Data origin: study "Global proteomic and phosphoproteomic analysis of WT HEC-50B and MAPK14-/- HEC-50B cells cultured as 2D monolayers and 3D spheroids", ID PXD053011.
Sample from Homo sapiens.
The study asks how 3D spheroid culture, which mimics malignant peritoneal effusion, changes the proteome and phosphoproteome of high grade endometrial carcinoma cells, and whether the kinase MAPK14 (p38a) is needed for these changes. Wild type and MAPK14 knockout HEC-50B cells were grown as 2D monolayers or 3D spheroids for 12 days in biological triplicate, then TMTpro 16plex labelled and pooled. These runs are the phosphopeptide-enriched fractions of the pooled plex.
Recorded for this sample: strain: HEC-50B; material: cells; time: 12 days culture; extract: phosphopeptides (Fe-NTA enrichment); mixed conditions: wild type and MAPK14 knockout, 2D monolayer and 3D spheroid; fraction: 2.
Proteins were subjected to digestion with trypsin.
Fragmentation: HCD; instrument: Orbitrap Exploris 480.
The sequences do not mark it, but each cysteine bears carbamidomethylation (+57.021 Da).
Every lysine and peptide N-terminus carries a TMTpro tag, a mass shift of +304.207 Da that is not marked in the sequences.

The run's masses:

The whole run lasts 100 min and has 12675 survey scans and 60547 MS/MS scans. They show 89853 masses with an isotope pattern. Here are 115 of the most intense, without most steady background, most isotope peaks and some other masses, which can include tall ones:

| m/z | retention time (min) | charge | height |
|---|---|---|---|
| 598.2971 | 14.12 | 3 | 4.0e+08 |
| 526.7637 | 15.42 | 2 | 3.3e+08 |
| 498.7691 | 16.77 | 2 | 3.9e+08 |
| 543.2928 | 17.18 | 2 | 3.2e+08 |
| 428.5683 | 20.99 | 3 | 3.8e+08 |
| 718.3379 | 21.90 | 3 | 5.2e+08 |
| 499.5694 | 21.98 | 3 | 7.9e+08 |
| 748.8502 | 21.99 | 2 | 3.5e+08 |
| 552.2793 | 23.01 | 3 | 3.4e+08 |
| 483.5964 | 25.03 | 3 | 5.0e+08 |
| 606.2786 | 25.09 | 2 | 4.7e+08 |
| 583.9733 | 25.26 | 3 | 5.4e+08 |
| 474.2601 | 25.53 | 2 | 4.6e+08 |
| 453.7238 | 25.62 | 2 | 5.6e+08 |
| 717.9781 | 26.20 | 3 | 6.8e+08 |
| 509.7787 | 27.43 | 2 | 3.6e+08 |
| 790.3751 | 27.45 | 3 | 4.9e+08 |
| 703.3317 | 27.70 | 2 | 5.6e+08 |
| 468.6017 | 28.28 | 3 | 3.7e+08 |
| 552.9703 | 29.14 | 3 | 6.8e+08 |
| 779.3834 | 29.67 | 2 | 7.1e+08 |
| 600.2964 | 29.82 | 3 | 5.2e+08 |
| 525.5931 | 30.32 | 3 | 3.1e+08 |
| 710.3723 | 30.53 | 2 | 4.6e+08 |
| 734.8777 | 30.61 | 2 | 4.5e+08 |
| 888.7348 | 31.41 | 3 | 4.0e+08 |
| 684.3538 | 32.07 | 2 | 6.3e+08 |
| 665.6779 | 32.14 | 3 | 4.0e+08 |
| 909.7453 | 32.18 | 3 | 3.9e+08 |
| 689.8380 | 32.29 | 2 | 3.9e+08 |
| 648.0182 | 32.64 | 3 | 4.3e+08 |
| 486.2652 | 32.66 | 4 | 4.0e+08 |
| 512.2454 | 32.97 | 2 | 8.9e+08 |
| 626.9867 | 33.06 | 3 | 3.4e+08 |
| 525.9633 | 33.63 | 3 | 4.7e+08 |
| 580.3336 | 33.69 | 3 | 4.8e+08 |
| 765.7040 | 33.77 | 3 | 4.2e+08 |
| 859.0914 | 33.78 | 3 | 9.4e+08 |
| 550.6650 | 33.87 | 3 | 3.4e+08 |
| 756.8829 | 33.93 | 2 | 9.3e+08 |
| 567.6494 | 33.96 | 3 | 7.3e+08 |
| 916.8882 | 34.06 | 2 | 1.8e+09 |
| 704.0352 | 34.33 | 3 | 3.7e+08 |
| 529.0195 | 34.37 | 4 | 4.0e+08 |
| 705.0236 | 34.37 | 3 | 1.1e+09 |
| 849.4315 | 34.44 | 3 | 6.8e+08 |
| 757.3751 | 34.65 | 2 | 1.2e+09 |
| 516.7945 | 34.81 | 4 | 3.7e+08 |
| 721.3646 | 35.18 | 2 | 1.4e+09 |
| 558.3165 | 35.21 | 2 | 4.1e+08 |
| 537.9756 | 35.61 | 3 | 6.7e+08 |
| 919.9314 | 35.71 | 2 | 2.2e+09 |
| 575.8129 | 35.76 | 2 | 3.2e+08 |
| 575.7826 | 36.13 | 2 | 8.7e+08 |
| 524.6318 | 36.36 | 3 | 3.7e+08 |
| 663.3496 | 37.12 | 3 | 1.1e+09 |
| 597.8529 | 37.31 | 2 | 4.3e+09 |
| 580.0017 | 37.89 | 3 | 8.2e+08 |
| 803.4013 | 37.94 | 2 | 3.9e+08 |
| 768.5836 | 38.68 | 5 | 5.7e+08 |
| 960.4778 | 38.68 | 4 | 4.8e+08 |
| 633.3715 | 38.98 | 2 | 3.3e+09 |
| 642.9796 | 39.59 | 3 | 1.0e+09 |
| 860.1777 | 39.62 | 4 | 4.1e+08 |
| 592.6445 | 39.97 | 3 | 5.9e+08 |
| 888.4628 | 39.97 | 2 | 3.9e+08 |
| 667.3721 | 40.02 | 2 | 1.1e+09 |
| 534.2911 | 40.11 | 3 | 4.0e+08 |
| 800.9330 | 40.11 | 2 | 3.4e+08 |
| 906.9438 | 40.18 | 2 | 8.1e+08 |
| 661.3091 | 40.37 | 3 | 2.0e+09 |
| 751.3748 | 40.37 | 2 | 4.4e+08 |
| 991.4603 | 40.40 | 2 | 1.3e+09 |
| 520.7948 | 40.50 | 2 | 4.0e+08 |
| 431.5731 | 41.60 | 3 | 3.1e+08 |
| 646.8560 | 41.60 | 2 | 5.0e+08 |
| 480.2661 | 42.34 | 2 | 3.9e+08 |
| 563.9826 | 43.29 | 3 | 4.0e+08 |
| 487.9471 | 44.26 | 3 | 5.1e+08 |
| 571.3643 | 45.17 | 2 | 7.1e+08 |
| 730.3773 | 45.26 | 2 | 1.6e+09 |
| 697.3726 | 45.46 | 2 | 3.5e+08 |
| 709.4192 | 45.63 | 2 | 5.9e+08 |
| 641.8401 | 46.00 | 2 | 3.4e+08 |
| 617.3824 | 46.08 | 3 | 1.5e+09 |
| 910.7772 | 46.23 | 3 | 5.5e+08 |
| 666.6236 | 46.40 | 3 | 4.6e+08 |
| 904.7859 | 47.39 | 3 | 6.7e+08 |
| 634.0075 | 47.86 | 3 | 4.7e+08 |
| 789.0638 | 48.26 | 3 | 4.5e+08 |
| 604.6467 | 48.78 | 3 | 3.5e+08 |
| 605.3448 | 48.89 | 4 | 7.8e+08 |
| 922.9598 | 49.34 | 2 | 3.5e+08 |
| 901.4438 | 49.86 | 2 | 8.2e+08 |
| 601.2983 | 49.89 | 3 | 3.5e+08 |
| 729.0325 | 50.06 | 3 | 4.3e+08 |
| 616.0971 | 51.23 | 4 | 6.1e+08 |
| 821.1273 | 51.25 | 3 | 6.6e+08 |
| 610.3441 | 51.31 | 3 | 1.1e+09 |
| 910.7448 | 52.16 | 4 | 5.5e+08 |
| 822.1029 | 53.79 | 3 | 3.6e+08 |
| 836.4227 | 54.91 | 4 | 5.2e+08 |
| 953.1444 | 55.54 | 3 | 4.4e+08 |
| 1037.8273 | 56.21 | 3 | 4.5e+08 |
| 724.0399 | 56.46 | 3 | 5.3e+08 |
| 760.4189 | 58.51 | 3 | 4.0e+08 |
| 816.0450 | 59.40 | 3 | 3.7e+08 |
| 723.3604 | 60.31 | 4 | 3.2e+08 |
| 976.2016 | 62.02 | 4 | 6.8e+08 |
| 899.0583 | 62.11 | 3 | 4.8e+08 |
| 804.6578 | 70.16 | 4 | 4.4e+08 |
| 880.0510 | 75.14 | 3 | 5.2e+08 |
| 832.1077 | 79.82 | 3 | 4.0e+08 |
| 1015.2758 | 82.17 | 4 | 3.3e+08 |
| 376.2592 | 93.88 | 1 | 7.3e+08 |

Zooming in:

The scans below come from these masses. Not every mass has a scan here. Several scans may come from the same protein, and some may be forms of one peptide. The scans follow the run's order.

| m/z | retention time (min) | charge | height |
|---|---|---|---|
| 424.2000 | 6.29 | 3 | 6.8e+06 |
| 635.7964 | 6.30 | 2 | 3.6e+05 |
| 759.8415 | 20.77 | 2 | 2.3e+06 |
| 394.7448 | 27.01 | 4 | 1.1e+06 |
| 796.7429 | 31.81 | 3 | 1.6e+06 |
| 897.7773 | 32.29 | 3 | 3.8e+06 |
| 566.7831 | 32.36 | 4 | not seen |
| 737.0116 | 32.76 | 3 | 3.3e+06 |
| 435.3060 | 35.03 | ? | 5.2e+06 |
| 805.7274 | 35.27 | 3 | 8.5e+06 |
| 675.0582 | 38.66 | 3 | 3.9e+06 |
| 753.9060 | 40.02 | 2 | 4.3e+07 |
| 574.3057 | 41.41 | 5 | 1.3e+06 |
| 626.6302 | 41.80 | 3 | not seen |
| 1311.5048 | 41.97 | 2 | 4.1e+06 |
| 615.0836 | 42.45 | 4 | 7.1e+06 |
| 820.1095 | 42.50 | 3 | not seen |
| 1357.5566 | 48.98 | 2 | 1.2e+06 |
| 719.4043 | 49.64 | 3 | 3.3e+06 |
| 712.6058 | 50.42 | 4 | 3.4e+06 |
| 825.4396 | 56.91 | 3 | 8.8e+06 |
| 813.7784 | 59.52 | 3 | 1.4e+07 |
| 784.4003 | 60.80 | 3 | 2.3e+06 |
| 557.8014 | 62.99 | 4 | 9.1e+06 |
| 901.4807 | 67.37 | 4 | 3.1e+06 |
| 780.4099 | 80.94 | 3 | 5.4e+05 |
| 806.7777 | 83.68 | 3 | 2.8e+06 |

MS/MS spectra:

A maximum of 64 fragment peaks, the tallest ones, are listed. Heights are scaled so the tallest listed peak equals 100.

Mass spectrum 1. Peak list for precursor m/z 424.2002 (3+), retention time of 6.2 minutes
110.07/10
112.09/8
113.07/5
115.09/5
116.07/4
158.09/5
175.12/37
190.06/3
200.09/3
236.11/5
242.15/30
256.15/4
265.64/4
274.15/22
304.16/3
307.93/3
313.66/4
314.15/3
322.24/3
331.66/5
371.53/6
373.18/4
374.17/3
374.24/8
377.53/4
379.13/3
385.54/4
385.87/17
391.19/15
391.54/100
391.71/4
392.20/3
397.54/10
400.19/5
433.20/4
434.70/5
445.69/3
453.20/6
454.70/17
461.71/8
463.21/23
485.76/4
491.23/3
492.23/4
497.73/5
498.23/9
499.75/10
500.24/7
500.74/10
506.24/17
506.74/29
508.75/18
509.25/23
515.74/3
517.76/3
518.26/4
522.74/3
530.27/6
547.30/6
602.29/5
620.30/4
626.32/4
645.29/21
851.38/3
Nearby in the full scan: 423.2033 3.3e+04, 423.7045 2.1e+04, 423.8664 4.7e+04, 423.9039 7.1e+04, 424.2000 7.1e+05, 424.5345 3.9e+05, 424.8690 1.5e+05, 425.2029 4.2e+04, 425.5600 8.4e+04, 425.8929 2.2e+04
Explained peaks: {"y1 +R": 175.12, "y2 +E": 304.16, "y3 +S": 391.19, "y4 +R": 547.30, "y4++": 274.15, "y5++ +D": 331.66, "y6++ +H": 400.19, "y1-NH3": 158.09, "y3-H2O": 373.18, "y3-NH3": 374.17, "y4-NH3": 530.27, "y4-NH3++": 265.64, "y5-NH3": 645.29, "b2-H3PO4++": 256.15, "b3-H3PO4": 626.32, "b3-H3PO4++": 313.66, "b4-H3PO4++": 391.71, "b6-H3PO4++": 499.75, "prec-H3PO4+++": 391.54, "immonium H": 110.07, "immonium R-NH3": 112.09}
Top candidate: S(+79.97)HDRSER 99%

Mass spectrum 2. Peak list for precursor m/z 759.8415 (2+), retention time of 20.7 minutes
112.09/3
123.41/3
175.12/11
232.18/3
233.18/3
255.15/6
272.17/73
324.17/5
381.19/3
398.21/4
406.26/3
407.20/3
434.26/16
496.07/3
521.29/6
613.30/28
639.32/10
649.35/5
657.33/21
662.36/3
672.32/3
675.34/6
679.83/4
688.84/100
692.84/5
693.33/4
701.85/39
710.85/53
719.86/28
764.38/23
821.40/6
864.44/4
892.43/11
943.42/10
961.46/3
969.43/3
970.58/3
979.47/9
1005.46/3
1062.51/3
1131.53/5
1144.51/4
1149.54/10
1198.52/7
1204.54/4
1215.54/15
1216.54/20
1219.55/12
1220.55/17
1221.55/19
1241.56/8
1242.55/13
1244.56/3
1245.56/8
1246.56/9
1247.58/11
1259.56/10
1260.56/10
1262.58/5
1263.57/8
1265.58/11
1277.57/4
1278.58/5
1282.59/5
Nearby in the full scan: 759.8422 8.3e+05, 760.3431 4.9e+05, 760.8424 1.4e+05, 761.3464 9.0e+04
Explained peaks: {"y1 +R": 175.12, "y2 +P": 272.17, "b1 +E": 434.26, "b2 +S": 521.29, "b4 +GA": 649.35, "b5 +D": 764.38, "b6 +G": 821.40, "b7 +A": 892.43, "b8 +S": 979.47, "y2-NH3": 255.15, "y7-H3PO4": 657.33, "b8-H2O": 961.46, "b9-H2O": 1062.51, "b10-H3PO4": 1149.54, "a1": 406.26, "a7": 864.44, "prec-H3PO4++": 710.85, "immonium R-NH3": 112.09}
Top candidate: ESGADGASTS(+79.97)PR 95%

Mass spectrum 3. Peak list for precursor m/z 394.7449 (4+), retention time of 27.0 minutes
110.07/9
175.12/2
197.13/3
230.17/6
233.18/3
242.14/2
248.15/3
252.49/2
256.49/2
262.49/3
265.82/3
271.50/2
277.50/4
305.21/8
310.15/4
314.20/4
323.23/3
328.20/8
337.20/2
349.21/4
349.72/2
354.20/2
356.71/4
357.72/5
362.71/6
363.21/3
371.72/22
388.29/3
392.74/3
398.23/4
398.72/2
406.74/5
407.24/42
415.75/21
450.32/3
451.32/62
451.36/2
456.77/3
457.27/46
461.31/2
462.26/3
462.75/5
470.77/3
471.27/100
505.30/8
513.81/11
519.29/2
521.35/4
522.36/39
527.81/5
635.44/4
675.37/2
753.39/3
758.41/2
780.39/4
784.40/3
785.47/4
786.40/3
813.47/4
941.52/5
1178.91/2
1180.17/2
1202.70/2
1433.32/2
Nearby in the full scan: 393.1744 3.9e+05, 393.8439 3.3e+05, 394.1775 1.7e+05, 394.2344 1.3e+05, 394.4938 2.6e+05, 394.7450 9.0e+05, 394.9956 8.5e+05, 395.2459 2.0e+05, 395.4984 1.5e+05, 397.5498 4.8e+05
Explained peaks: {"y1 +K": 451.32, "y2 +A": 522.36, "y3 +I": 635.44, "b3++ +RGH": 328.20, "b4++ +S": 371.72, "b4+++": 248.15, "b5 +A": 813.47, "b5++": 407.24, "b6 +Q": 941.52, "b6++": 471.27, "b7++ +I": 527.81, "b4-H2O++": 362.71, "b5-H2O++": 398.23, "b5-NH3++": 398.72, "b6-H2O++": 462.26, "b6-NH3++": 462.75, "b7-NH3++": 519.29, "a5": 785.47, "immonium H": 110.07, "whole tag": 305.21}
Top candidate: RGHSAQIAK 99%

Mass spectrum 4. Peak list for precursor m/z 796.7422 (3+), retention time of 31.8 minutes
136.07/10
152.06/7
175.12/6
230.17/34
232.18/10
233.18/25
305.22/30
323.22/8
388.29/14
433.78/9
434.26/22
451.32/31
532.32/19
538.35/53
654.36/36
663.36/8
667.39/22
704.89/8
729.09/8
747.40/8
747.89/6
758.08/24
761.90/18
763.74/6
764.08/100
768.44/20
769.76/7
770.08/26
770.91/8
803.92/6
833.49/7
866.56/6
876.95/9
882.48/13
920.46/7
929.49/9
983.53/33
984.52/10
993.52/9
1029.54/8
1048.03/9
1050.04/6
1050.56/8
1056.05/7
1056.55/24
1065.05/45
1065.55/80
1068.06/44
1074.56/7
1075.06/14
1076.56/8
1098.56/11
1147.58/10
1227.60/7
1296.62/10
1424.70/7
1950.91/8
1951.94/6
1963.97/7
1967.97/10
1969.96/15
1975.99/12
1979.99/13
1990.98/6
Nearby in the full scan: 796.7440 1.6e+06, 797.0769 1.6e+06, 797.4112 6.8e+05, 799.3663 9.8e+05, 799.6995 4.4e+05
Explained peaks: {"y1 +K": 451.32, "y2 +S": 538.35, "y3 +E": 667.39, "y4 +T": 768.44, "y5 +N": 882.48, "y6 +T": 983.53, "y7 +D": 1098.56, "y8 +E": 1227.60, "b1 +E": 434.26, "b2 +K": 866.56, "b2++": 433.78, "y9-H3PO4": 1296.62, "b4-H3PO4++": 532.32, "b6-H3PO4++": 654.36, "b7-H3PO4++": 704.89, "b8-H3PO4++": 761.90, "b10-H3PO4++": 876.95, "b11-H3PO4++": 920.46, "prec-H3PO4+++": 764.08, "whole tag": 305.22}
Top candidate: EKQS(+79.97)EDTNTESK 99%

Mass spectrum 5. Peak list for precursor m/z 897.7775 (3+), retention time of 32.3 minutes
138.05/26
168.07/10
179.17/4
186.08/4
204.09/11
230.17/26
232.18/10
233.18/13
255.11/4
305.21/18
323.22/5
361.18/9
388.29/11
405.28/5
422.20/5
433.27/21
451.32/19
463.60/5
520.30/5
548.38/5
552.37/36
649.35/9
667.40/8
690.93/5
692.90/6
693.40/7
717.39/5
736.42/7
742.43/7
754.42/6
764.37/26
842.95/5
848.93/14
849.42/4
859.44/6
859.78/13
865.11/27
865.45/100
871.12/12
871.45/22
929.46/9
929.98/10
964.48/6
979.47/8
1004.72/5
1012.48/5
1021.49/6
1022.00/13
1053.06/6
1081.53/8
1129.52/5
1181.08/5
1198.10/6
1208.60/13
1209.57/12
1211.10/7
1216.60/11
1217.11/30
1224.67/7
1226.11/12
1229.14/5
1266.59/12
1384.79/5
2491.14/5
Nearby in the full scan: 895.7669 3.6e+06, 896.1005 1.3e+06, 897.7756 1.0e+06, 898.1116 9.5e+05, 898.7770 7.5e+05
Explained peaks: {"y1 +K": 451.32, "y2 +T": 552.37, "y3 +D": 667.40, "y4 +S": 754.42, "y11++": 964.48, "y12++ +D": 1022.00, "b1 +Q": 433.27, "b2 +S": 520.30, "b3 +E": 649.35, "b4 +D": 764.37, "b6 +TN": 979.47, "b8 +TE": 1209.57, "y4-H2O": 736.42, "y5-H2O": 865.45, "y7-H3PO4": 1384.79, "y7-H3PO4++": 692.90, "b13-H3PO4++": 1021.49, "a1": 405.28, "prec-H3PO4+++": 865.11, "whole tag": 305.21, "y7-H3PO4++ M+1": 693.40}
Top candidate: QSEDTNTES(+79.97)KESDTK 55%; QSEDTNTESKES(+79.97)DTK 40%
The peaks do not settle the modification site.

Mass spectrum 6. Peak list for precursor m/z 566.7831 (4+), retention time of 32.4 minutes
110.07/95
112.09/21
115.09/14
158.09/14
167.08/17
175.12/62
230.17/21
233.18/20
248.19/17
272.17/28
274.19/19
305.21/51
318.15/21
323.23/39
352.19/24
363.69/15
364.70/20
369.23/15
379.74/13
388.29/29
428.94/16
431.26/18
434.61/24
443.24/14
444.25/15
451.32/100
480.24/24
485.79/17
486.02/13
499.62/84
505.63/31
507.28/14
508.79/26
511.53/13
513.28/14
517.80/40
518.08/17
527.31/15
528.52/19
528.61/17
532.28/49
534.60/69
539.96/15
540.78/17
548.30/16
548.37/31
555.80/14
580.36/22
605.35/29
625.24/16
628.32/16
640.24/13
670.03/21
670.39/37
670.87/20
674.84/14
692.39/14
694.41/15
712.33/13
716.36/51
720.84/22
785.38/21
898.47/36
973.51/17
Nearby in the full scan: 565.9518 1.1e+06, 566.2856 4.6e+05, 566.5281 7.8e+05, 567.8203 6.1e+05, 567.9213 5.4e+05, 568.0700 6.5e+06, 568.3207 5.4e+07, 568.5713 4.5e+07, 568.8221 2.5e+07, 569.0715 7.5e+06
Explained peaks: none
Top candidate: no confident match

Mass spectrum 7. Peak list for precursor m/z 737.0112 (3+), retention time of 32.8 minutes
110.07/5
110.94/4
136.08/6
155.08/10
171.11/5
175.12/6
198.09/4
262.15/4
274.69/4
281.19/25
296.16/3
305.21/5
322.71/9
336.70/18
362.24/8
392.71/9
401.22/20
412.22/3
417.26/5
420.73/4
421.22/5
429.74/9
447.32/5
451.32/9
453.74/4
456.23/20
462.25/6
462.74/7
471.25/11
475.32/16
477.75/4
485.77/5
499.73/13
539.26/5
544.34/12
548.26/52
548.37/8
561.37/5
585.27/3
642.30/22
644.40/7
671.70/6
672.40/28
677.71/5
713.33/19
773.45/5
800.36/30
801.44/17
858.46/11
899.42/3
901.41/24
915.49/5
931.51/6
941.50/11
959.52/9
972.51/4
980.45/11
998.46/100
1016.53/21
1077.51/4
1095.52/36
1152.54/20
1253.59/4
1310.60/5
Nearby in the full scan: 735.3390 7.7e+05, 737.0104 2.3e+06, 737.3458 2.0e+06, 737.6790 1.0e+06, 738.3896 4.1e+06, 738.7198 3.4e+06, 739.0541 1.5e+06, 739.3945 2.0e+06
Explained peaks: {"y1 +R": 175.12, "y2 +S": 262.15, "y4 +GH": 456.23, "y5 +E": 585.27, "y6 +G": 642.30, "y7 +A": 713.33, "y8 +S": 800.36, "y9 +T": 901.41, "y10 +P": 998.46, "y11 +P": 1095.52, "y11++": 548.26, "y12 +G": 1152.54, "y13 +T": 1253.59, "y14 +G": 1310.60, "b1 +G": 362.24, "b2 +L": 475.32, "b5 +S(+79.97)QE": 899.42, "y10-H2O": 980.45, "y11-H2O": 1077.51, "y11-H2O++": 539.26, "b3-H3PO4": 544.34, "b4-H3PO4": 672.40, "b5-H3PO4": 801.44, "b6-H3PO4": 858.46, "b7-H3PO4": 959.52, "b8-H3PO4": 1016.53, "a2": 447.32, "internal GP": 155.08, "internal PPT": 296.16, "immonium H": 110.07, "whole tag": 305.21}
Top candidate: GLS(+79.97)QEGTGPPTSAGEGHSR 99%

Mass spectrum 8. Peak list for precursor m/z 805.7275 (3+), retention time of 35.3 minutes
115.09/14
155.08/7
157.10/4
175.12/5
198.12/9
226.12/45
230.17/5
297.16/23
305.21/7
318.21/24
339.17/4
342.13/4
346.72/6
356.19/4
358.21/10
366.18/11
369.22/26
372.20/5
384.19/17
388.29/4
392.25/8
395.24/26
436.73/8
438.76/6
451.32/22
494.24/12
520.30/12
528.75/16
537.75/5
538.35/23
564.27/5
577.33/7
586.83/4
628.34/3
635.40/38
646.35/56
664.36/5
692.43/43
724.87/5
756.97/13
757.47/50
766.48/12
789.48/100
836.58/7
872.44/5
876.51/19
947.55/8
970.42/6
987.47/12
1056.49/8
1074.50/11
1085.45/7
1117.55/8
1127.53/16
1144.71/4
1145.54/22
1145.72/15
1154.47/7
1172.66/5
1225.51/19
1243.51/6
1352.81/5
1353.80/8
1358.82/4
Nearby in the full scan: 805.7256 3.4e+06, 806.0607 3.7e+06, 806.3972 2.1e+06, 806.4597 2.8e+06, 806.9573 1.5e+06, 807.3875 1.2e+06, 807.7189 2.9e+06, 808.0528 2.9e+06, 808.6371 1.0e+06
Explained peaks: {"y1 +K": 451.32, "y2 +S": 538.35, "y3 +P": 635.40, "y3++": 318.21, "y4 +G": 692.43, "y4++": 346.72, "y5 +P": 789.48, "y5++": 395.24, "y6 +S": 876.51, "y6++": 438.76, "y7 +A": 947.55, "y9 +PQ": 1172.66, "y9++": 586.83, "b1 +S": 392.25, "b2 +Q": 520.30, "b3 +G": 577.33, "b6 +S(+79.97)PE": 970.42, "b7 +D": 1085.45, "b9 +SA": 1243.51, "b4-H3PO4": 646.35, "b6-H3PO4": 872.44, "b7-H3PO4": 987.47, "b8-H3PO4": 1074.50, "b8-H2O": 1154.47, "b9-H3PO4": 1145.54, "b9-H2O": 1225.51, "internal PG": 155.08, "internal PQ-CO": 198.12, "internal PQ": 226.12, "internal APQ": 297.16, "internal SPGP": 339.17, "internal PED": 342.13, "internal SAPQ": 384.19, "whole tag": 305.21}
Top candidate: SQGS(+79.97)PEDSAPQASPGPSK 99%

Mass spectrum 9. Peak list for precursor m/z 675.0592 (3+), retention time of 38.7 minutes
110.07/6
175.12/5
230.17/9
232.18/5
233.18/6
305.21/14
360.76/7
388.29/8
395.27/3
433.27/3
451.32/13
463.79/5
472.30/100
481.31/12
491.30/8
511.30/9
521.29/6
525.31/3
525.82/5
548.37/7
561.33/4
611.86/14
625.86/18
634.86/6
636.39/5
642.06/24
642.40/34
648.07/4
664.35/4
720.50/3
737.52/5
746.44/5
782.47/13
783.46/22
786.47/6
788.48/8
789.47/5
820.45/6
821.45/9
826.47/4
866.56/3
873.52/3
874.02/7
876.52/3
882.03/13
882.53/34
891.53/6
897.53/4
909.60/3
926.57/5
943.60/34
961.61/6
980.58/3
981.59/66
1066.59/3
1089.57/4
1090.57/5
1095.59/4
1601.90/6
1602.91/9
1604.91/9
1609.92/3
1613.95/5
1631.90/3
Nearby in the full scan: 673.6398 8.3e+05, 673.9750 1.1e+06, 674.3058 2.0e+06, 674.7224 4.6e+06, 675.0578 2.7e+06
Explained peaks: {"y1 +K": 451.32, "y3 +LR": 720.50, "y3++": 360.76, "y6++ +PGS(+79.97)": 521.29, "b1 +K": 737.52, "b2 +E": 866.56, "b3 +D": 981.59, "b3++": 491.30, "y4-H3PO4++": 395.27, "y6-H3PO4": 943.60, "y6-H3PO4++": 472.30, "prec-H3PO4+++": 642.06, "whole tag": 305.21, "prec-H3PO4+++ M+1": 642.40}
Top candidate: KEDPGS(+79.97)LRK selected as M+1 99%

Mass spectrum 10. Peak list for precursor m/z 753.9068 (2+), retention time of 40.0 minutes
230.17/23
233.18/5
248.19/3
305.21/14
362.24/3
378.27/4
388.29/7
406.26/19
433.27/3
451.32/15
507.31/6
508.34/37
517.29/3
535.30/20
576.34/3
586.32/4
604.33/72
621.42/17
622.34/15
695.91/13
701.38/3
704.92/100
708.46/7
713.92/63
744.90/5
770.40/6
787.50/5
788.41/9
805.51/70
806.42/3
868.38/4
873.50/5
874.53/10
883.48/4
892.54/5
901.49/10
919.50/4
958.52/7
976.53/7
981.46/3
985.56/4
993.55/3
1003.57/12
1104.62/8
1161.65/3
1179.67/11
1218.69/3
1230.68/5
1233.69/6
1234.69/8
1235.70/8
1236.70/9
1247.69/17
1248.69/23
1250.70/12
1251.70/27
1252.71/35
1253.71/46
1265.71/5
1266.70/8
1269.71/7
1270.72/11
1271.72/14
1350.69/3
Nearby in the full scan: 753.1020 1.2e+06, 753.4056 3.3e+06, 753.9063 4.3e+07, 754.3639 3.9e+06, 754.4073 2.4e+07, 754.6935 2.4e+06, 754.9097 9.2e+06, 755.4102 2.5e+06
Explained peaks: {"y1 +K": 451.32, "y2 +G": 508.34, "y3 +L": 621.42, "y4 +S": 708.46, "y5 +P": 805.51, "b1 +T": 406.26, "b2 +E": 535.30, "y5-H2O": 787.50, "y6-H3PO4": 874.53, "y7-H3PO4": 1003.57, "b2-H2O": 517.29, "b3-H3PO4": 604.33, "b4-H3PO4": 701.38, "b5-H3PO4": 788.41, "b5-H2O": 868.38, "b6-H3PO4": 901.49, "b6-H2O": 981.46, "b7-H3PO4": 958.52, "a1": 378.27, "a2": 507.31, "prec-H3PO4++": 704.92, "prec-H2O++": 744.90, "whole tag": 305.21}
Top candidate: TES(+79.97)PSLGK 99%

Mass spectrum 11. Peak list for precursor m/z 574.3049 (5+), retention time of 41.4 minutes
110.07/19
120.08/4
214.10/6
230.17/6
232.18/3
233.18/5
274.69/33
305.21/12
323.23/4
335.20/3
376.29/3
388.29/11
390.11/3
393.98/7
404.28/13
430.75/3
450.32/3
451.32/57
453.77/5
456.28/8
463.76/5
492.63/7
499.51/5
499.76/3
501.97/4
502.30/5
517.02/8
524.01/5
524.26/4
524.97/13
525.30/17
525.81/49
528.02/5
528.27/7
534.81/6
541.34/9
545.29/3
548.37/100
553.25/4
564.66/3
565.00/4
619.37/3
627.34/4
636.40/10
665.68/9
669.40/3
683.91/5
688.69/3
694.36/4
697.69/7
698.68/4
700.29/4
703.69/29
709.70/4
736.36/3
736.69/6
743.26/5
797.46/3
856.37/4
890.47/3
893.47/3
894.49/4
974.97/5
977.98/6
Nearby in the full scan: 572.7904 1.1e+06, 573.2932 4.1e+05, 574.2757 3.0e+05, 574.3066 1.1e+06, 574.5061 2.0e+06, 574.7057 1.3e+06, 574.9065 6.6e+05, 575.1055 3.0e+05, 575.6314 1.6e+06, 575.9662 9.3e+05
Explained peaks: {"y1 +K": 451.32, "y2 +P": 548.37, "y2++": 274.69, "b1 +V": 404.28, "b2 +H": 541.34, "b3 +Q": 669.40, "b3++": 335.20, "b4 +Q": 797.46, "b6++ +HK": 683.91, "b6+++": 456.28, "b7+++ +H": 501.97, "b12+++": 736.36, "a1": 376.29, "internal CDN": 390.11, "immonium H": 110.07, "immonium F": 120.08, "whole tag": 305.21, "b7+++ M+1": 502.30, "b12+++ M+1": 736.69}
Top candidate: VHQQHKHS(+79.97)FCDNLPK 99%

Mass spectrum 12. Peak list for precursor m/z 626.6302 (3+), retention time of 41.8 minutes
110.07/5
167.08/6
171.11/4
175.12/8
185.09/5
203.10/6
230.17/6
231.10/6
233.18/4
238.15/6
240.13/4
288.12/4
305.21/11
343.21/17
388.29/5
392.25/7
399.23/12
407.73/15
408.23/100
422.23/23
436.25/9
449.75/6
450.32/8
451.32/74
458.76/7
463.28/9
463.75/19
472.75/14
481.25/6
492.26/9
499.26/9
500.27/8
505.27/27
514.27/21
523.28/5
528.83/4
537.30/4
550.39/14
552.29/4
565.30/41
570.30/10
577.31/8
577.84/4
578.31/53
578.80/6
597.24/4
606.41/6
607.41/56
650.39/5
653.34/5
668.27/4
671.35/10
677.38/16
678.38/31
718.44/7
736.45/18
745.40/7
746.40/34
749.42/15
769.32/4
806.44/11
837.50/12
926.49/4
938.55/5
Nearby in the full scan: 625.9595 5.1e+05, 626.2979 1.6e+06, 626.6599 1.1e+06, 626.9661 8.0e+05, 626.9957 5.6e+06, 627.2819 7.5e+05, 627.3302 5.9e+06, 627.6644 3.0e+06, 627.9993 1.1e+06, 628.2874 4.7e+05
Explained peaks: {"y1 +R": 175.12, "y3 +PA": 343.21, "y5 +SS(+79.97)": 597.24, "y6 +A": 668.27, "y7 +T": 769.32, "b1 +M": 436.25, "b2 +E": 565.30, "b3 +L": 678.38, "b4 +A": 749.42, "b5 +G": 806.44, "y5-H3PO4": 499.26, "y6-H3PO4": 570.30, "y7-H3PO4": 671.35, "a2": 537.30, "a3": 650.39, "whole tag": 305.21}
Top candidate: MELAGSNTTASS(+79.97)PAR selected as M+1 80%; MELAGSNTTAS(+79.97)SPAR selected as M+1 15%
The peaks do not settle the modification site.

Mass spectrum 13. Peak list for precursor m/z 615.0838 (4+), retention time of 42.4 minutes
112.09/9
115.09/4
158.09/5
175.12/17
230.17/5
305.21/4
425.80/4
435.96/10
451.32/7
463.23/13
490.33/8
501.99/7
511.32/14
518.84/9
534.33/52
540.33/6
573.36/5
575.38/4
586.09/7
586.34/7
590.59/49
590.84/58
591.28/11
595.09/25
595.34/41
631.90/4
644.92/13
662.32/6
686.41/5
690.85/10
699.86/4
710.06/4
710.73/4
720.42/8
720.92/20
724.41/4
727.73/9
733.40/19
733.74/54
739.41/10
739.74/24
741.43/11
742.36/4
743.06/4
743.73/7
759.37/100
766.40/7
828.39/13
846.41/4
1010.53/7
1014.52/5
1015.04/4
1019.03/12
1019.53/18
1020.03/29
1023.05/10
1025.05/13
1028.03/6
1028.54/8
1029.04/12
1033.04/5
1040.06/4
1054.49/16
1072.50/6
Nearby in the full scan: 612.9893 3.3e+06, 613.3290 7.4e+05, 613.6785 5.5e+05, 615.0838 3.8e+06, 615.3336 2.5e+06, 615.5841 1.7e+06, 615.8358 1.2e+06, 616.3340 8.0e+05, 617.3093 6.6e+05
Explained peaks: {"y1 +R": 175.12, "y5": 463.23, "y6 +Q": 591.28, "y7 +A": 662.32, "y8 +P": 759.37, "b2++ +KL": 425.80, "b3++ +E": 490.33, "b4++ +G": 518.84, "b5++ +I": 575.38, "b6+++ +R": 435.96, "b8+++ +PE": 511.32, "y1-NH3": 158.09, "y8-NH3": 742.36, "y9-H3PO4": 828.39, "y11-H3PO4": 1054.49, "y14-H3PO4++": 690.85, "b6-NH3++": 644.92, "prec-H3PO4++++": 590.59, "immonium R-NH3": 112.09, "whole tag": 305.21, "prec-H3PO4++++ M+1": 590.84}
Top candidate: KLEGIRPES(+79.97)PAQGSGSR 99%

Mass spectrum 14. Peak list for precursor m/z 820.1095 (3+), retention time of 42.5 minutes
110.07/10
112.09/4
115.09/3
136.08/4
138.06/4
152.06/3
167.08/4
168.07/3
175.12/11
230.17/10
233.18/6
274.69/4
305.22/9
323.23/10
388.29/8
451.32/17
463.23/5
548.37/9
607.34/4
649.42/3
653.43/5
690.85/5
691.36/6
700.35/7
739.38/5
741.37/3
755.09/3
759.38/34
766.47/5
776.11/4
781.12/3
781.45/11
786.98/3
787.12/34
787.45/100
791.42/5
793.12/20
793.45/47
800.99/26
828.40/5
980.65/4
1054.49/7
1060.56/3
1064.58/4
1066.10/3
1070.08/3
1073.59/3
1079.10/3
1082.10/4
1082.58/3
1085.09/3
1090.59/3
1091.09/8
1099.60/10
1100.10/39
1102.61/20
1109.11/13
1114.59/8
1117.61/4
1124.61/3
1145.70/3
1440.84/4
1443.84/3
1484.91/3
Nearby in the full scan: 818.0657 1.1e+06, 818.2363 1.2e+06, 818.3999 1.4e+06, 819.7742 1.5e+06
Explained peaks: {"y1 +R": 175.12, "y5": 463.23, "y8 +PAQ": 759.38, "b6++": 653.43, "b8++ +PE": 766.47, "b14++": 1070.08, "y8-H2O": 741.37, "y9-H3PO4": 828.40, "y11-H3PO4": 1054.49, "y14-H3PO4++": 690.85, "b9-H3PO4++": 800.99, "prec-H3PO4+++": 787.12, "immonium R-NH3": 112.09, "whole tag": 305.22, "y14-H3PO4++ M+1": 691.36, "prec-H3PO4+++ M+1": 787.45}
Top candidate: KLEGIRPES(+79.97)PAQGSGSR selected as M+1 90%

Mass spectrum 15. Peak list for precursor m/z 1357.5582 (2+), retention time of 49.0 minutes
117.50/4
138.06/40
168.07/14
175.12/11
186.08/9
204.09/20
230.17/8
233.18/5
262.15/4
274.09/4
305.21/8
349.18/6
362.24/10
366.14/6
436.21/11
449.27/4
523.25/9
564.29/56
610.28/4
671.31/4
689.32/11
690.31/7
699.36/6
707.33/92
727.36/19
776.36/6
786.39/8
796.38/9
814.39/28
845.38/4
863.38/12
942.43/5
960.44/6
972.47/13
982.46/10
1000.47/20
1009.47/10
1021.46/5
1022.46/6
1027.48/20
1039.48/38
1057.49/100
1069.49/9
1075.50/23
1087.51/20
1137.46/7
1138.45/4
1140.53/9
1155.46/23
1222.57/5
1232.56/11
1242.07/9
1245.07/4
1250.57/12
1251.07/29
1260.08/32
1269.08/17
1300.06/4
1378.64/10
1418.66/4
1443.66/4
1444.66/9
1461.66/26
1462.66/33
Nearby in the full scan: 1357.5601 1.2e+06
Explained peaks: {"y1 +R": 175.12, "y2 +S": 262.15, "y3 +S": 349.18, "y4 +S": 436.21, "y5 +S": 523.25, "y6 +S": 610.28, "y7 +P": 707.33, "y11": 1155.46, "b1 +G": 362.24, "b2 +S": 449.27, "b3 +D": 564.29, "b4 +Y": 727.36, "b5 +S": 814.39, "b6 +W": 1000.47, "b7 +S": 1087.51, "b8 +Y": 1250.57, "b9 +Q": 1378.64, "y7-H2O": 689.32, "y7-NH3": 690.31, "y8-H3PO4": 776.36, "y9-H3PO4": 863.38, "y10-H3PO4": 960.44, "y11-H3PO4": 1057.49, "y11-H2O": 1137.46, "y11-NH3": 1138.45, "b5-H2O": 796.38, "b6-H2O": 982.46, "b7-H2O": 1069.49, "b8-H2O": 1232.56, "b10-H3PO4": 1461.66, "a4": 699.36, "a5": 786.39, "a6": 972.47, "a8": 1222.57, "whole tag": 305.21, "b10-H3PO4 M+1": 1462.66}
Top candidate: GSDYSWSYQT(+79.97)PPSS(+79.97)PSSSSSR 98%

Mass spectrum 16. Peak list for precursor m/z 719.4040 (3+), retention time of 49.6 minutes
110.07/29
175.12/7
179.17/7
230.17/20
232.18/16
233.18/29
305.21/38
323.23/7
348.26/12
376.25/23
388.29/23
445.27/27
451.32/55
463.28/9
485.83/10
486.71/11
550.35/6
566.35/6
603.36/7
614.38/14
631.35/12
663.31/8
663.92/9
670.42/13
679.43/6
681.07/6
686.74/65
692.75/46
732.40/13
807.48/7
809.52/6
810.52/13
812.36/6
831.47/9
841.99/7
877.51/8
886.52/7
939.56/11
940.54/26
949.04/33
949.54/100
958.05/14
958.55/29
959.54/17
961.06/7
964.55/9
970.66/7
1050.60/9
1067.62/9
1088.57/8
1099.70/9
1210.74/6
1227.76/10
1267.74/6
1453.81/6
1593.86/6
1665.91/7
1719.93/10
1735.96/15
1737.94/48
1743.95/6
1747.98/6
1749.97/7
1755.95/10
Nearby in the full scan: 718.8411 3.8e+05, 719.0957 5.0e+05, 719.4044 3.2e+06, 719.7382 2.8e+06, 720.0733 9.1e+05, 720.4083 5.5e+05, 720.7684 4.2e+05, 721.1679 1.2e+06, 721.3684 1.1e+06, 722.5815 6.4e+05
Explained peaks: {"y1 +K": 451.32, "y3 +SK": 970.66, "y3++": 485.83, "y4 +E": 1099.70, "y4++": 550.35, "y5 +Q": 1227.76, "y5++": 614.38, "y6++ +V": 663.92, "y8++ +WT": 807.48, "b1 +A": 376.25, "y5-NH3": 1210.74, "y9-H3PO4++": 841.99, "b2-H3PO4": 445.27, "b3-H3PO4": 631.35, "b4-H3PO4": 732.40, "b4-H2O": 812.36, "b5-H3PO4": 831.47, "b7-H3PO4": 1088.57, "a1": 348.26, "prec-H3PO4+++": 686.74, "whole tag": 305.21}
Top candidate: AS(+79.97)WTVQESKK 85%; ASWT(+79.97)VQESKK 15%
The peaks do not settle the modification site.

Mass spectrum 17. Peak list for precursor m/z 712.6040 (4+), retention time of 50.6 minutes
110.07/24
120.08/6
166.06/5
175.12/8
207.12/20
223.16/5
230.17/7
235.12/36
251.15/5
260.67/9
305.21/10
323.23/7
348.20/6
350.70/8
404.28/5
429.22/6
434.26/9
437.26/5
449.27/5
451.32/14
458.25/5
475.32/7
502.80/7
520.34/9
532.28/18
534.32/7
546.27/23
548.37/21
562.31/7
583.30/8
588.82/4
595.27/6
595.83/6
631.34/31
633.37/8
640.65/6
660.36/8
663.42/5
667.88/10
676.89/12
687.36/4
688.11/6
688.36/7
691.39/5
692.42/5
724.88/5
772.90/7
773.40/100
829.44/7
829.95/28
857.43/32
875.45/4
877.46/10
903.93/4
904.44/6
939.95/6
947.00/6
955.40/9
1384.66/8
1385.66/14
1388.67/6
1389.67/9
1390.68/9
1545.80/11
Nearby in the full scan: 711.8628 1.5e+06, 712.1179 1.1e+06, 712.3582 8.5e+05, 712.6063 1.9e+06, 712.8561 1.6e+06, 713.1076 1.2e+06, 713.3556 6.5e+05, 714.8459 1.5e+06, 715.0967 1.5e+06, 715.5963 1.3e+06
Explained peaks: {"y1 +R": 175.12, "y3 +PW": 458.25, "y6++ +GGK": 502.80, "y8++ +GE": 595.83, "y9++ +E": 660.36, "y10++ +E": 724.88, "y11 +P": 1545.80, "y11++": 773.40, "y12++ +L": 829.95, "y14++ +PH": 947.00, "b1 +E": 434.26, "b2 +Q": 562.31, "b5 +S(+79.97)PE": 955.40, "b7++ +PH": 595.27, "y4-NH3++": 437.26, "b3-H3PO4": 631.34, "b5-H3PO4": 857.43, "b7-H3PO4++": 546.27, "a2": 534.32, "prec-H3PO4++++": 688.11, "internal PH-CO": 207.12, "internal HL-CO": 223.16, "internal PH": 235.12, "internal HL": 251.15, "internal PHL": 348.20, "immonium H": 110.07, "whole tag": 305.21, "prec-H3PO4++++ M+1": 688.36}
Top candidate: EQS(+79.97)PEPHLPEEGEGGKPWR 99%

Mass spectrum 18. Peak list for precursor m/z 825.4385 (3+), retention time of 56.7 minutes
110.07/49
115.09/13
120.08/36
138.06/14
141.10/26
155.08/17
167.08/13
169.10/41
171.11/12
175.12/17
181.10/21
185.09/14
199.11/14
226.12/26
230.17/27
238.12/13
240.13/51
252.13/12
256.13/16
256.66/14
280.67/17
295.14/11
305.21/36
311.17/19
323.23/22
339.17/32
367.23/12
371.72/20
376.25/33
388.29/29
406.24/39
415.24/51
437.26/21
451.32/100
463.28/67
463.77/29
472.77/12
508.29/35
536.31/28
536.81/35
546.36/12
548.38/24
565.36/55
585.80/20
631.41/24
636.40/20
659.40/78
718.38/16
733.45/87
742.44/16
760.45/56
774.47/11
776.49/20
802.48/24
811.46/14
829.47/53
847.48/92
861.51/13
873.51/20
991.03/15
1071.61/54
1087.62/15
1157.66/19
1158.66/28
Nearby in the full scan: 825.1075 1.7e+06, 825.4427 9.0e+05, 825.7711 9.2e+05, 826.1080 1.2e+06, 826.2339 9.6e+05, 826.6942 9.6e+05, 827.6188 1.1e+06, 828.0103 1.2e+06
Explained peaks: {"y1 +K": 451.32, "y2 +N": 565.36, "y3 +A": 636.40, "y4 +P": 733.45, "y4++": 367.23, "b1 +A": 376.25, "b2 +S": 463.28, "b4 +PV": 659.40, "b5 +T": 760.45, "b6 +S": 847.48, "b10": 1157.66, "y5-H3PO4": 802.48, "y6-H3PO4": 873.51, "y6-H3PO4++": 437.26, "y8-H3PO4": 1071.61, "y8-H3PO4++": 536.31, "b5-H2O": 742.44, "b6-H2O": 829.47, "a4": 631.41, "internal PA-CO": 141.10, "internal SP-H2O": 167.08, "internal PA": 169.10, "internal PT-CO": 171.11, "internal PT-H2O": 181.10, "internal SP": 185.09, "internal PT": 199.11, "internal SPA-H2O": 238.12, "internal PAA": 240.13, "internal SPA": 256.13, "internal PAAA": 311.17, "immonium F": 120.08, "whole tag": 305.21, "y8-H3PO4++ M+1": 536.81, "b10 M+1": 1158.66}
Top candidate: ASPVTSPAAAFPTAS(+79.97)PANK selected as M+1 99%

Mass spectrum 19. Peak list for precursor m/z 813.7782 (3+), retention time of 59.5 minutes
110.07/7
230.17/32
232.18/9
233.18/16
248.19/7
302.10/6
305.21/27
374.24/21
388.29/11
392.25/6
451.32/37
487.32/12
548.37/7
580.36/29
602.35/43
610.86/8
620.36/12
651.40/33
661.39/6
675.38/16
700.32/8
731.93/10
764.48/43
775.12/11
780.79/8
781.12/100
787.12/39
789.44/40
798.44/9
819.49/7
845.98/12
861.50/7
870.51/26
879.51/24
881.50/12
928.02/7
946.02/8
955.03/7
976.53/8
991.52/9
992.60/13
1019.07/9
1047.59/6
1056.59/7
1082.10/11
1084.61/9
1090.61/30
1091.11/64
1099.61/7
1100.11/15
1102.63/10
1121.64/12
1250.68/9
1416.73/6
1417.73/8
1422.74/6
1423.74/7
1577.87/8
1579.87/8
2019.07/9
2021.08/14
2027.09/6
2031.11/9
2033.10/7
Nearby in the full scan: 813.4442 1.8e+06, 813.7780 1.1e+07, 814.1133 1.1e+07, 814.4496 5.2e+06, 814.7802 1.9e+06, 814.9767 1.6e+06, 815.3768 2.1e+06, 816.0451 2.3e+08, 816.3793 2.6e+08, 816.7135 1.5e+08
Explained peaks: {"y9": 991.52, "b5-H3PO4++": 392.25, "b7-H2O": 1047.59, "prec-H3PO4+++": 781.12, "whole tag": 305.21}
Top candidate: VRPGS(+79.97)ALAAAVAPPEPAEPVR 60%; STENVEGKPSNLGERGR selected as M+1 10%
Another sequence also explains some of the peaks.

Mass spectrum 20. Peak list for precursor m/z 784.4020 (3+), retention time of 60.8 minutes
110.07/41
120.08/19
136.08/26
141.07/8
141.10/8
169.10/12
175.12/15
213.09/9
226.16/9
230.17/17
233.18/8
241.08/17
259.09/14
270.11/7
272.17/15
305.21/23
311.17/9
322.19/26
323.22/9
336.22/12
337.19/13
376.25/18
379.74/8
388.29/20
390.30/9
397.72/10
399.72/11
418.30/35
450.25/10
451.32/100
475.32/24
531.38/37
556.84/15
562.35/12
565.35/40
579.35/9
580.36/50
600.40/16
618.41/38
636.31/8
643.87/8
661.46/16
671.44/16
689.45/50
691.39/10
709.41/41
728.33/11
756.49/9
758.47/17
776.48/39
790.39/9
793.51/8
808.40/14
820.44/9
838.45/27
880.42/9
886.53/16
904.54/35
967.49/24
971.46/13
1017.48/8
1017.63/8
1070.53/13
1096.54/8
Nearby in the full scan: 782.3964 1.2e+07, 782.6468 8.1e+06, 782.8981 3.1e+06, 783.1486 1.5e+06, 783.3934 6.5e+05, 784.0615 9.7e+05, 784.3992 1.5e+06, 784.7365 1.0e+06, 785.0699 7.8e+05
Explained peaks: {"y1 +K": 451.32, "y2 +E": 580.36, "y3 +E": 709.41, "y4 +E": 838.45, "y5 +E": 967.49, "y6 +E": 1096.54, "b1 +L": 418.30, "b2 +L": 531.38, "b3 +S": 618.41, "b4 +A": 689.45, "b5 +S": 776.48, "b6 +Q": 904.54, "b7 +L": 1017.63, "y2-H2O": 562.35, "y3-H2O": 691.39, "y4-H2O": 820.44, "b3-H2O": 600.40, "b4-H2O": 671.44, "b5-H2O": 758.47, "b6-H2O": 886.53, "a1": 390.30, "a4": 661.46, "internal EE-H2O": 241.08, "internal EE": 259.09, "whole tag": 305.21}
Top candidate: LLSASQLS(+79.97)AEEEEEK 99%
Probable second peptide in the scan: ADESTYVLVAHSGSGVIEHETVNDFR [z=4] - y1 175.12, y2 322.19, b5 808.40, y7 880.42, b6 971.46, y8 1017.48, b7 1070.53

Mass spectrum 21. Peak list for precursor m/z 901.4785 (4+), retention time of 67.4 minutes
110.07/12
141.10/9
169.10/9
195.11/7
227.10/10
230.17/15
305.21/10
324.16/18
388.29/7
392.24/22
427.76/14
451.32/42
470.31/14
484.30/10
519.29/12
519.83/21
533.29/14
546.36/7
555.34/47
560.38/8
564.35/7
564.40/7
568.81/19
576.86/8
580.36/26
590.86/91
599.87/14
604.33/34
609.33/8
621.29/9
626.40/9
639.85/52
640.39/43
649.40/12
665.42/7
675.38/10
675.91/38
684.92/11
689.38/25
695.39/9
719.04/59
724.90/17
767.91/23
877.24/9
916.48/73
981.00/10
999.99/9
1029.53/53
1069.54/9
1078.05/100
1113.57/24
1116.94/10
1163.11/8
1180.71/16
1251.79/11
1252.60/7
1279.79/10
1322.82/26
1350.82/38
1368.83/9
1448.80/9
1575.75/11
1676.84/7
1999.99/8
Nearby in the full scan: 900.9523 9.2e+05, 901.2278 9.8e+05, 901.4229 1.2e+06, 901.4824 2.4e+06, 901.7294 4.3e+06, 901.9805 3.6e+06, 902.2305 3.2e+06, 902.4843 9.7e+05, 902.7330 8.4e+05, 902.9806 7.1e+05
Explained peaks: {"y1 +K": 451.32, "y2 +E": 580.36, "y3 +D": 695.39, "y10++": 767.91, "y13++ +PAE": 916.48, "y14++ +E": 981.00, "y15++ +P": 1029.53, "y16++ +P": 1078.05, "y16+++": 719.04, "y17++ +A": 1113.57, "y18++ +V": 1163.11, "b2 +VR": 560.38, "b7++": 533.29, "b8++ +A": 568.81, "b9++ +A": 604.33, "b10++ +A": 639.85, "b11++ +V": 689.38, "b12 +A": 1448.80, "b12++": 724.90, "y16-NH3++": 1069.54, "b5-H3PO4++": 392.24, "b6-H3PO4++": 427.76, "b7-H3PO4++": 484.30, "b8-H3PO4++": 519.83, "b9-H3PO4++": 555.34, "b10-H3PO4": 1180.71, "b10-H3PO4++": 590.86, "b11-H3PO4": 1279.79, "b11-H3PO4++": 640.39, "b12-H3PO4": 1350.82, "b12-H3PO4++": 675.91, "internal AP-CO": 141.10, "internal AP": 169.10, "internal PP": 195.11, "internal PE": 227.10, "internal PPE": 324.16, "internal PPEPAE": 621.29, "whole tag": 305.21}
Top candidate: VRPGS(+79.97)ALAAAVAPPEPAEPVRDVSWDEK 99%

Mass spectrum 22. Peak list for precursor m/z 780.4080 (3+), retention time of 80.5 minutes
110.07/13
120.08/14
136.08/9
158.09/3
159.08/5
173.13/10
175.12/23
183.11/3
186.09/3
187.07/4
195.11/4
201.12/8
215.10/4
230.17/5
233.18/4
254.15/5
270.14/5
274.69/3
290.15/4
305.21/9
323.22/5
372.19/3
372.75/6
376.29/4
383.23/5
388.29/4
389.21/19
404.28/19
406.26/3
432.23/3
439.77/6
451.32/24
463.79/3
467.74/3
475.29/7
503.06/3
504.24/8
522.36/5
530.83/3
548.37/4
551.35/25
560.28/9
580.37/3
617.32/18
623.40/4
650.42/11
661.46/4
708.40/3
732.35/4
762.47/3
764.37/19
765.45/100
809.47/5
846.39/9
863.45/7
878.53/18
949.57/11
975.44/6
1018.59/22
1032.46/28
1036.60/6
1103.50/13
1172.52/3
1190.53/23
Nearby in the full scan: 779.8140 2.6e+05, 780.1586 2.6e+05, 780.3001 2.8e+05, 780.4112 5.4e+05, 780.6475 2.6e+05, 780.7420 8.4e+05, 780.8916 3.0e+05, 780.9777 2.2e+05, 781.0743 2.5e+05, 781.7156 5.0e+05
Explained peaks: {"y1 +R": 175.12, "y2 +D": 290.15, "y3 +V": 389.21, "y3++": 195.11, "y4 +D": 504.24, "y5 +I": 617.32, "y6 +D": 732.35, "y7 +N": 846.39, "y8 +E": 975.44, "y9 +G": 1032.46, "y10 +A": 1103.50, "y11 +S": 1190.53, "b1 +V": 404.28, "b2 +F": 551.35, "b3 +V": 650.42, "b4 +D": 765.45, "b5 +L": 878.53, "b6 +A": 949.57, "b7 +S": 1036.60, "y1-NH3": 158.09, "y3-NH3": 372.19, "y11-H2O": 1172.52, "b7-H2O": 1018.59, "a1": 376.29, "internal AS": 159.08, "internal SI-CO": 173.13, "internal SI-H2O": 183.11, "internal GE": 187.07, "internal SI": 201.12, "internal VD": 215.10, "immonium F": 120.08, "whole tag": 305.21}
Top candidate: VFVDLASISAGENDIDVDR 99%

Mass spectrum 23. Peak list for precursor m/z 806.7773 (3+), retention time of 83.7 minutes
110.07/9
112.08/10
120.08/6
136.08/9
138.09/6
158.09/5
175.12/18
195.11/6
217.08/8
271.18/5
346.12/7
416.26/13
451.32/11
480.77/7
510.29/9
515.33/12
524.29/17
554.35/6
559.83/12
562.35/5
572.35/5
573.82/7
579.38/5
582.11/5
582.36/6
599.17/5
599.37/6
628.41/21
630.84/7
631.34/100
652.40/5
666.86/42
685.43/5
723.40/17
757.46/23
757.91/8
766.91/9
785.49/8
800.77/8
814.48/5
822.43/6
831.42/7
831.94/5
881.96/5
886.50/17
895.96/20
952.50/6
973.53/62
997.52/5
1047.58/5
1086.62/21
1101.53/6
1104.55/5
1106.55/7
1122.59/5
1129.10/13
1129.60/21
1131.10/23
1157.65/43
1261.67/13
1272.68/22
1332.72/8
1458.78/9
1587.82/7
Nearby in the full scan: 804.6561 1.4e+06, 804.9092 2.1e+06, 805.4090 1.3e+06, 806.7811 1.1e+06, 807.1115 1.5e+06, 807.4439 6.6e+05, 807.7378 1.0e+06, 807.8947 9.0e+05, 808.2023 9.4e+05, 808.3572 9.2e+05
Explained peaks: {"y1 +R": 175.12, "y3 +QL": 416.26, "y4 +V": 515.33, "y5 +L": 628.41, "y6 +E": 757.46, "y7 +E": 886.50, "y8 +S": 973.53, "y9 +L": 1086.62, "y10 +A": 1157.65, "y11 +D": 1272.68, "y13 +SV": 1458.78, "y14 +E": 1587.82, "b5++": 480.77, "b6 +S": 1047.58, "b6++": 524.29, "b7++ +V": 573.82, "b8 +D": 1261.67, "b8++": 631.34, "b9 +A": 1332.72, "b9++": 666.86, "b10++ +L": 723.40, "b11++ +S": 766.91, "b13++ +EE": 895.96, "b14++ +L": 952.50, "y1-NH3": 158.09, "y2-NH3": 271.18, "b2-NH3": 572.35, "b3-NH3": 685.43, "b4-NH3": 814.48, "b11-H2O++": 757.91, "b12-H2O++": 822.43, "prec-H2O+++": 800.77, "internal ES": 217.08, "internal EES": 346.12}
Top candidate: RQLEESVDALSEELVQLR 99%

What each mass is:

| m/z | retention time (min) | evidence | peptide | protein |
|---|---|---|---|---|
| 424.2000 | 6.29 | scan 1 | S(+79.97)HDRSER | LUC7L3 |
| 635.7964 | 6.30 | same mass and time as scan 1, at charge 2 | S(+79.97)HDRSER | LUC7L3 |
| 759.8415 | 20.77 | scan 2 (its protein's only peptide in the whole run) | ESGADGASTS(+79.97)PR | TADA3 (rests on one peptide) |
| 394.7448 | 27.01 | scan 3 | RGHSAQIAK | KIF5B (or a close relative) |
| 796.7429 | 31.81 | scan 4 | EKQS(+79.97)EDTNTESK | LUC7L3 |
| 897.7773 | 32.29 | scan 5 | QSEDTNTES(+79.97)KESDTK (site uncertain) | LUC7L3 |
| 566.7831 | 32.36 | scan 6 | unlabelled | - |
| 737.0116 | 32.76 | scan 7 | GLS(+79.97)QEGTGPPTSAGEGHSR | RNF213 |
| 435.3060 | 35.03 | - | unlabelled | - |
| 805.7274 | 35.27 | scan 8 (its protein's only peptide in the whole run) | SQGS(+79.97)PEDSAPQASPGPSK | GMIP (rests on one peptide) |
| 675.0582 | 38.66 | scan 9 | KEDPGS(+79.97)LRK selected as M+1 | GPRIN1 |
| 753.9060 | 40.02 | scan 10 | TES(+79.97)PSLGK | GPRIN1 |
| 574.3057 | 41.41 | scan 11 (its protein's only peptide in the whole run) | VHQQHKHS(+79.97)FCDNLPK | ZNF462 (rests on one peptide) |
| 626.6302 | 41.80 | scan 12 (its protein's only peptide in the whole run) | MELAGSNTTASS(+79.97)PAR selected as M+1 (site uncertain) | BAZ2A (rests on one peptide) |
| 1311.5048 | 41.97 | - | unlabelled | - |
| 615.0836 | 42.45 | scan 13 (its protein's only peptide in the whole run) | KLEGIRPES(+79.97)PAQGSGSR | PALD1 (rests on one peptide) |
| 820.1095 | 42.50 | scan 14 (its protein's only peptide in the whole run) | KLEGIRPES(+79.97)PAQGSGSR selected as M+1 | PALD1 (rests on one peptide) |
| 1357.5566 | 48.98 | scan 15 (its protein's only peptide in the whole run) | GSDYSWSYQT(+79.97)PPSS(+79.97)PSSSSSR | MTSS2 (rests on one peptide) |
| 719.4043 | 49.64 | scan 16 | AS(+79.97)WTVQESKK (site uncertain) | RNF213 |
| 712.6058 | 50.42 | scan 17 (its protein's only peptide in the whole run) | EQS(+79.97)PEPHLPEEGEGGKPWR | ZNF691 (rests on one peptide) |
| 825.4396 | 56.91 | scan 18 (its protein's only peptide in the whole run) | ASPVTSPAAAFPTAS(+79.97)PANK selected as M+1 | BAZ2A (rests on one peptide) |
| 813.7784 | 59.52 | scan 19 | VRPGS(+79.97)ALAAAVAPPEPAEPVR (uncertain) | GPRIN1, if the peptide is right |
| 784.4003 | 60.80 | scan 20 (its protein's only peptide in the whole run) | LLSASQLS(+79.97)AEEEEEK | HOXB6 (rests on one peptide) |
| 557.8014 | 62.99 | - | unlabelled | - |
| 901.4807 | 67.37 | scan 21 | VRPGS(+79.97)ALAAAVAPPEPAEPVRDVSWDEK | GPRIN1 |
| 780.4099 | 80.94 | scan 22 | VFVDLASISAGENDIDVDR | RNF213 |
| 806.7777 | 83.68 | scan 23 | RQLEESVDALSEELVQLR | KIF5B |

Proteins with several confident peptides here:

- Scans 1, 4 and 5: 3 peptides of Luc7-like protein 3 (LUC7L3, O95232). These scans cover residues 335-341 and 397-413 of its 432 residues.
- Scans 3 and 23: 2 peptides of Kinesin-1 heavy chain (KIF5B, P33176). These scans cover residues 658-675 and 914-922 of its 963 residues. 1 of the peptides could also come from a close relative.
- Scans 7, 16 and 22: 3 peptides of E3 ubiquitin-protein ligase RNF213 (RNF213, Q63HN8). These scans cover residues 81-90, 215-233 and 1443-1461 of its 5207 residues.
- Scans 9, 10 and 21: 3 peptides of G protein-regulated inducer of neurite outgrowth 1 (GPRIN1, Q7Z2K8). These scans cover residues 232-240, 702-709 and 891-918 of its 1008 residues. Scan 19 may belong here too.
- Scans 12 and 18: 2 peptides of Bromodomain adjacent to zinc finger domain protein 2A (BAZ2A, Q9UIF9). These scans cover residues 495-513 and 1173-1187 of its 1905 residues.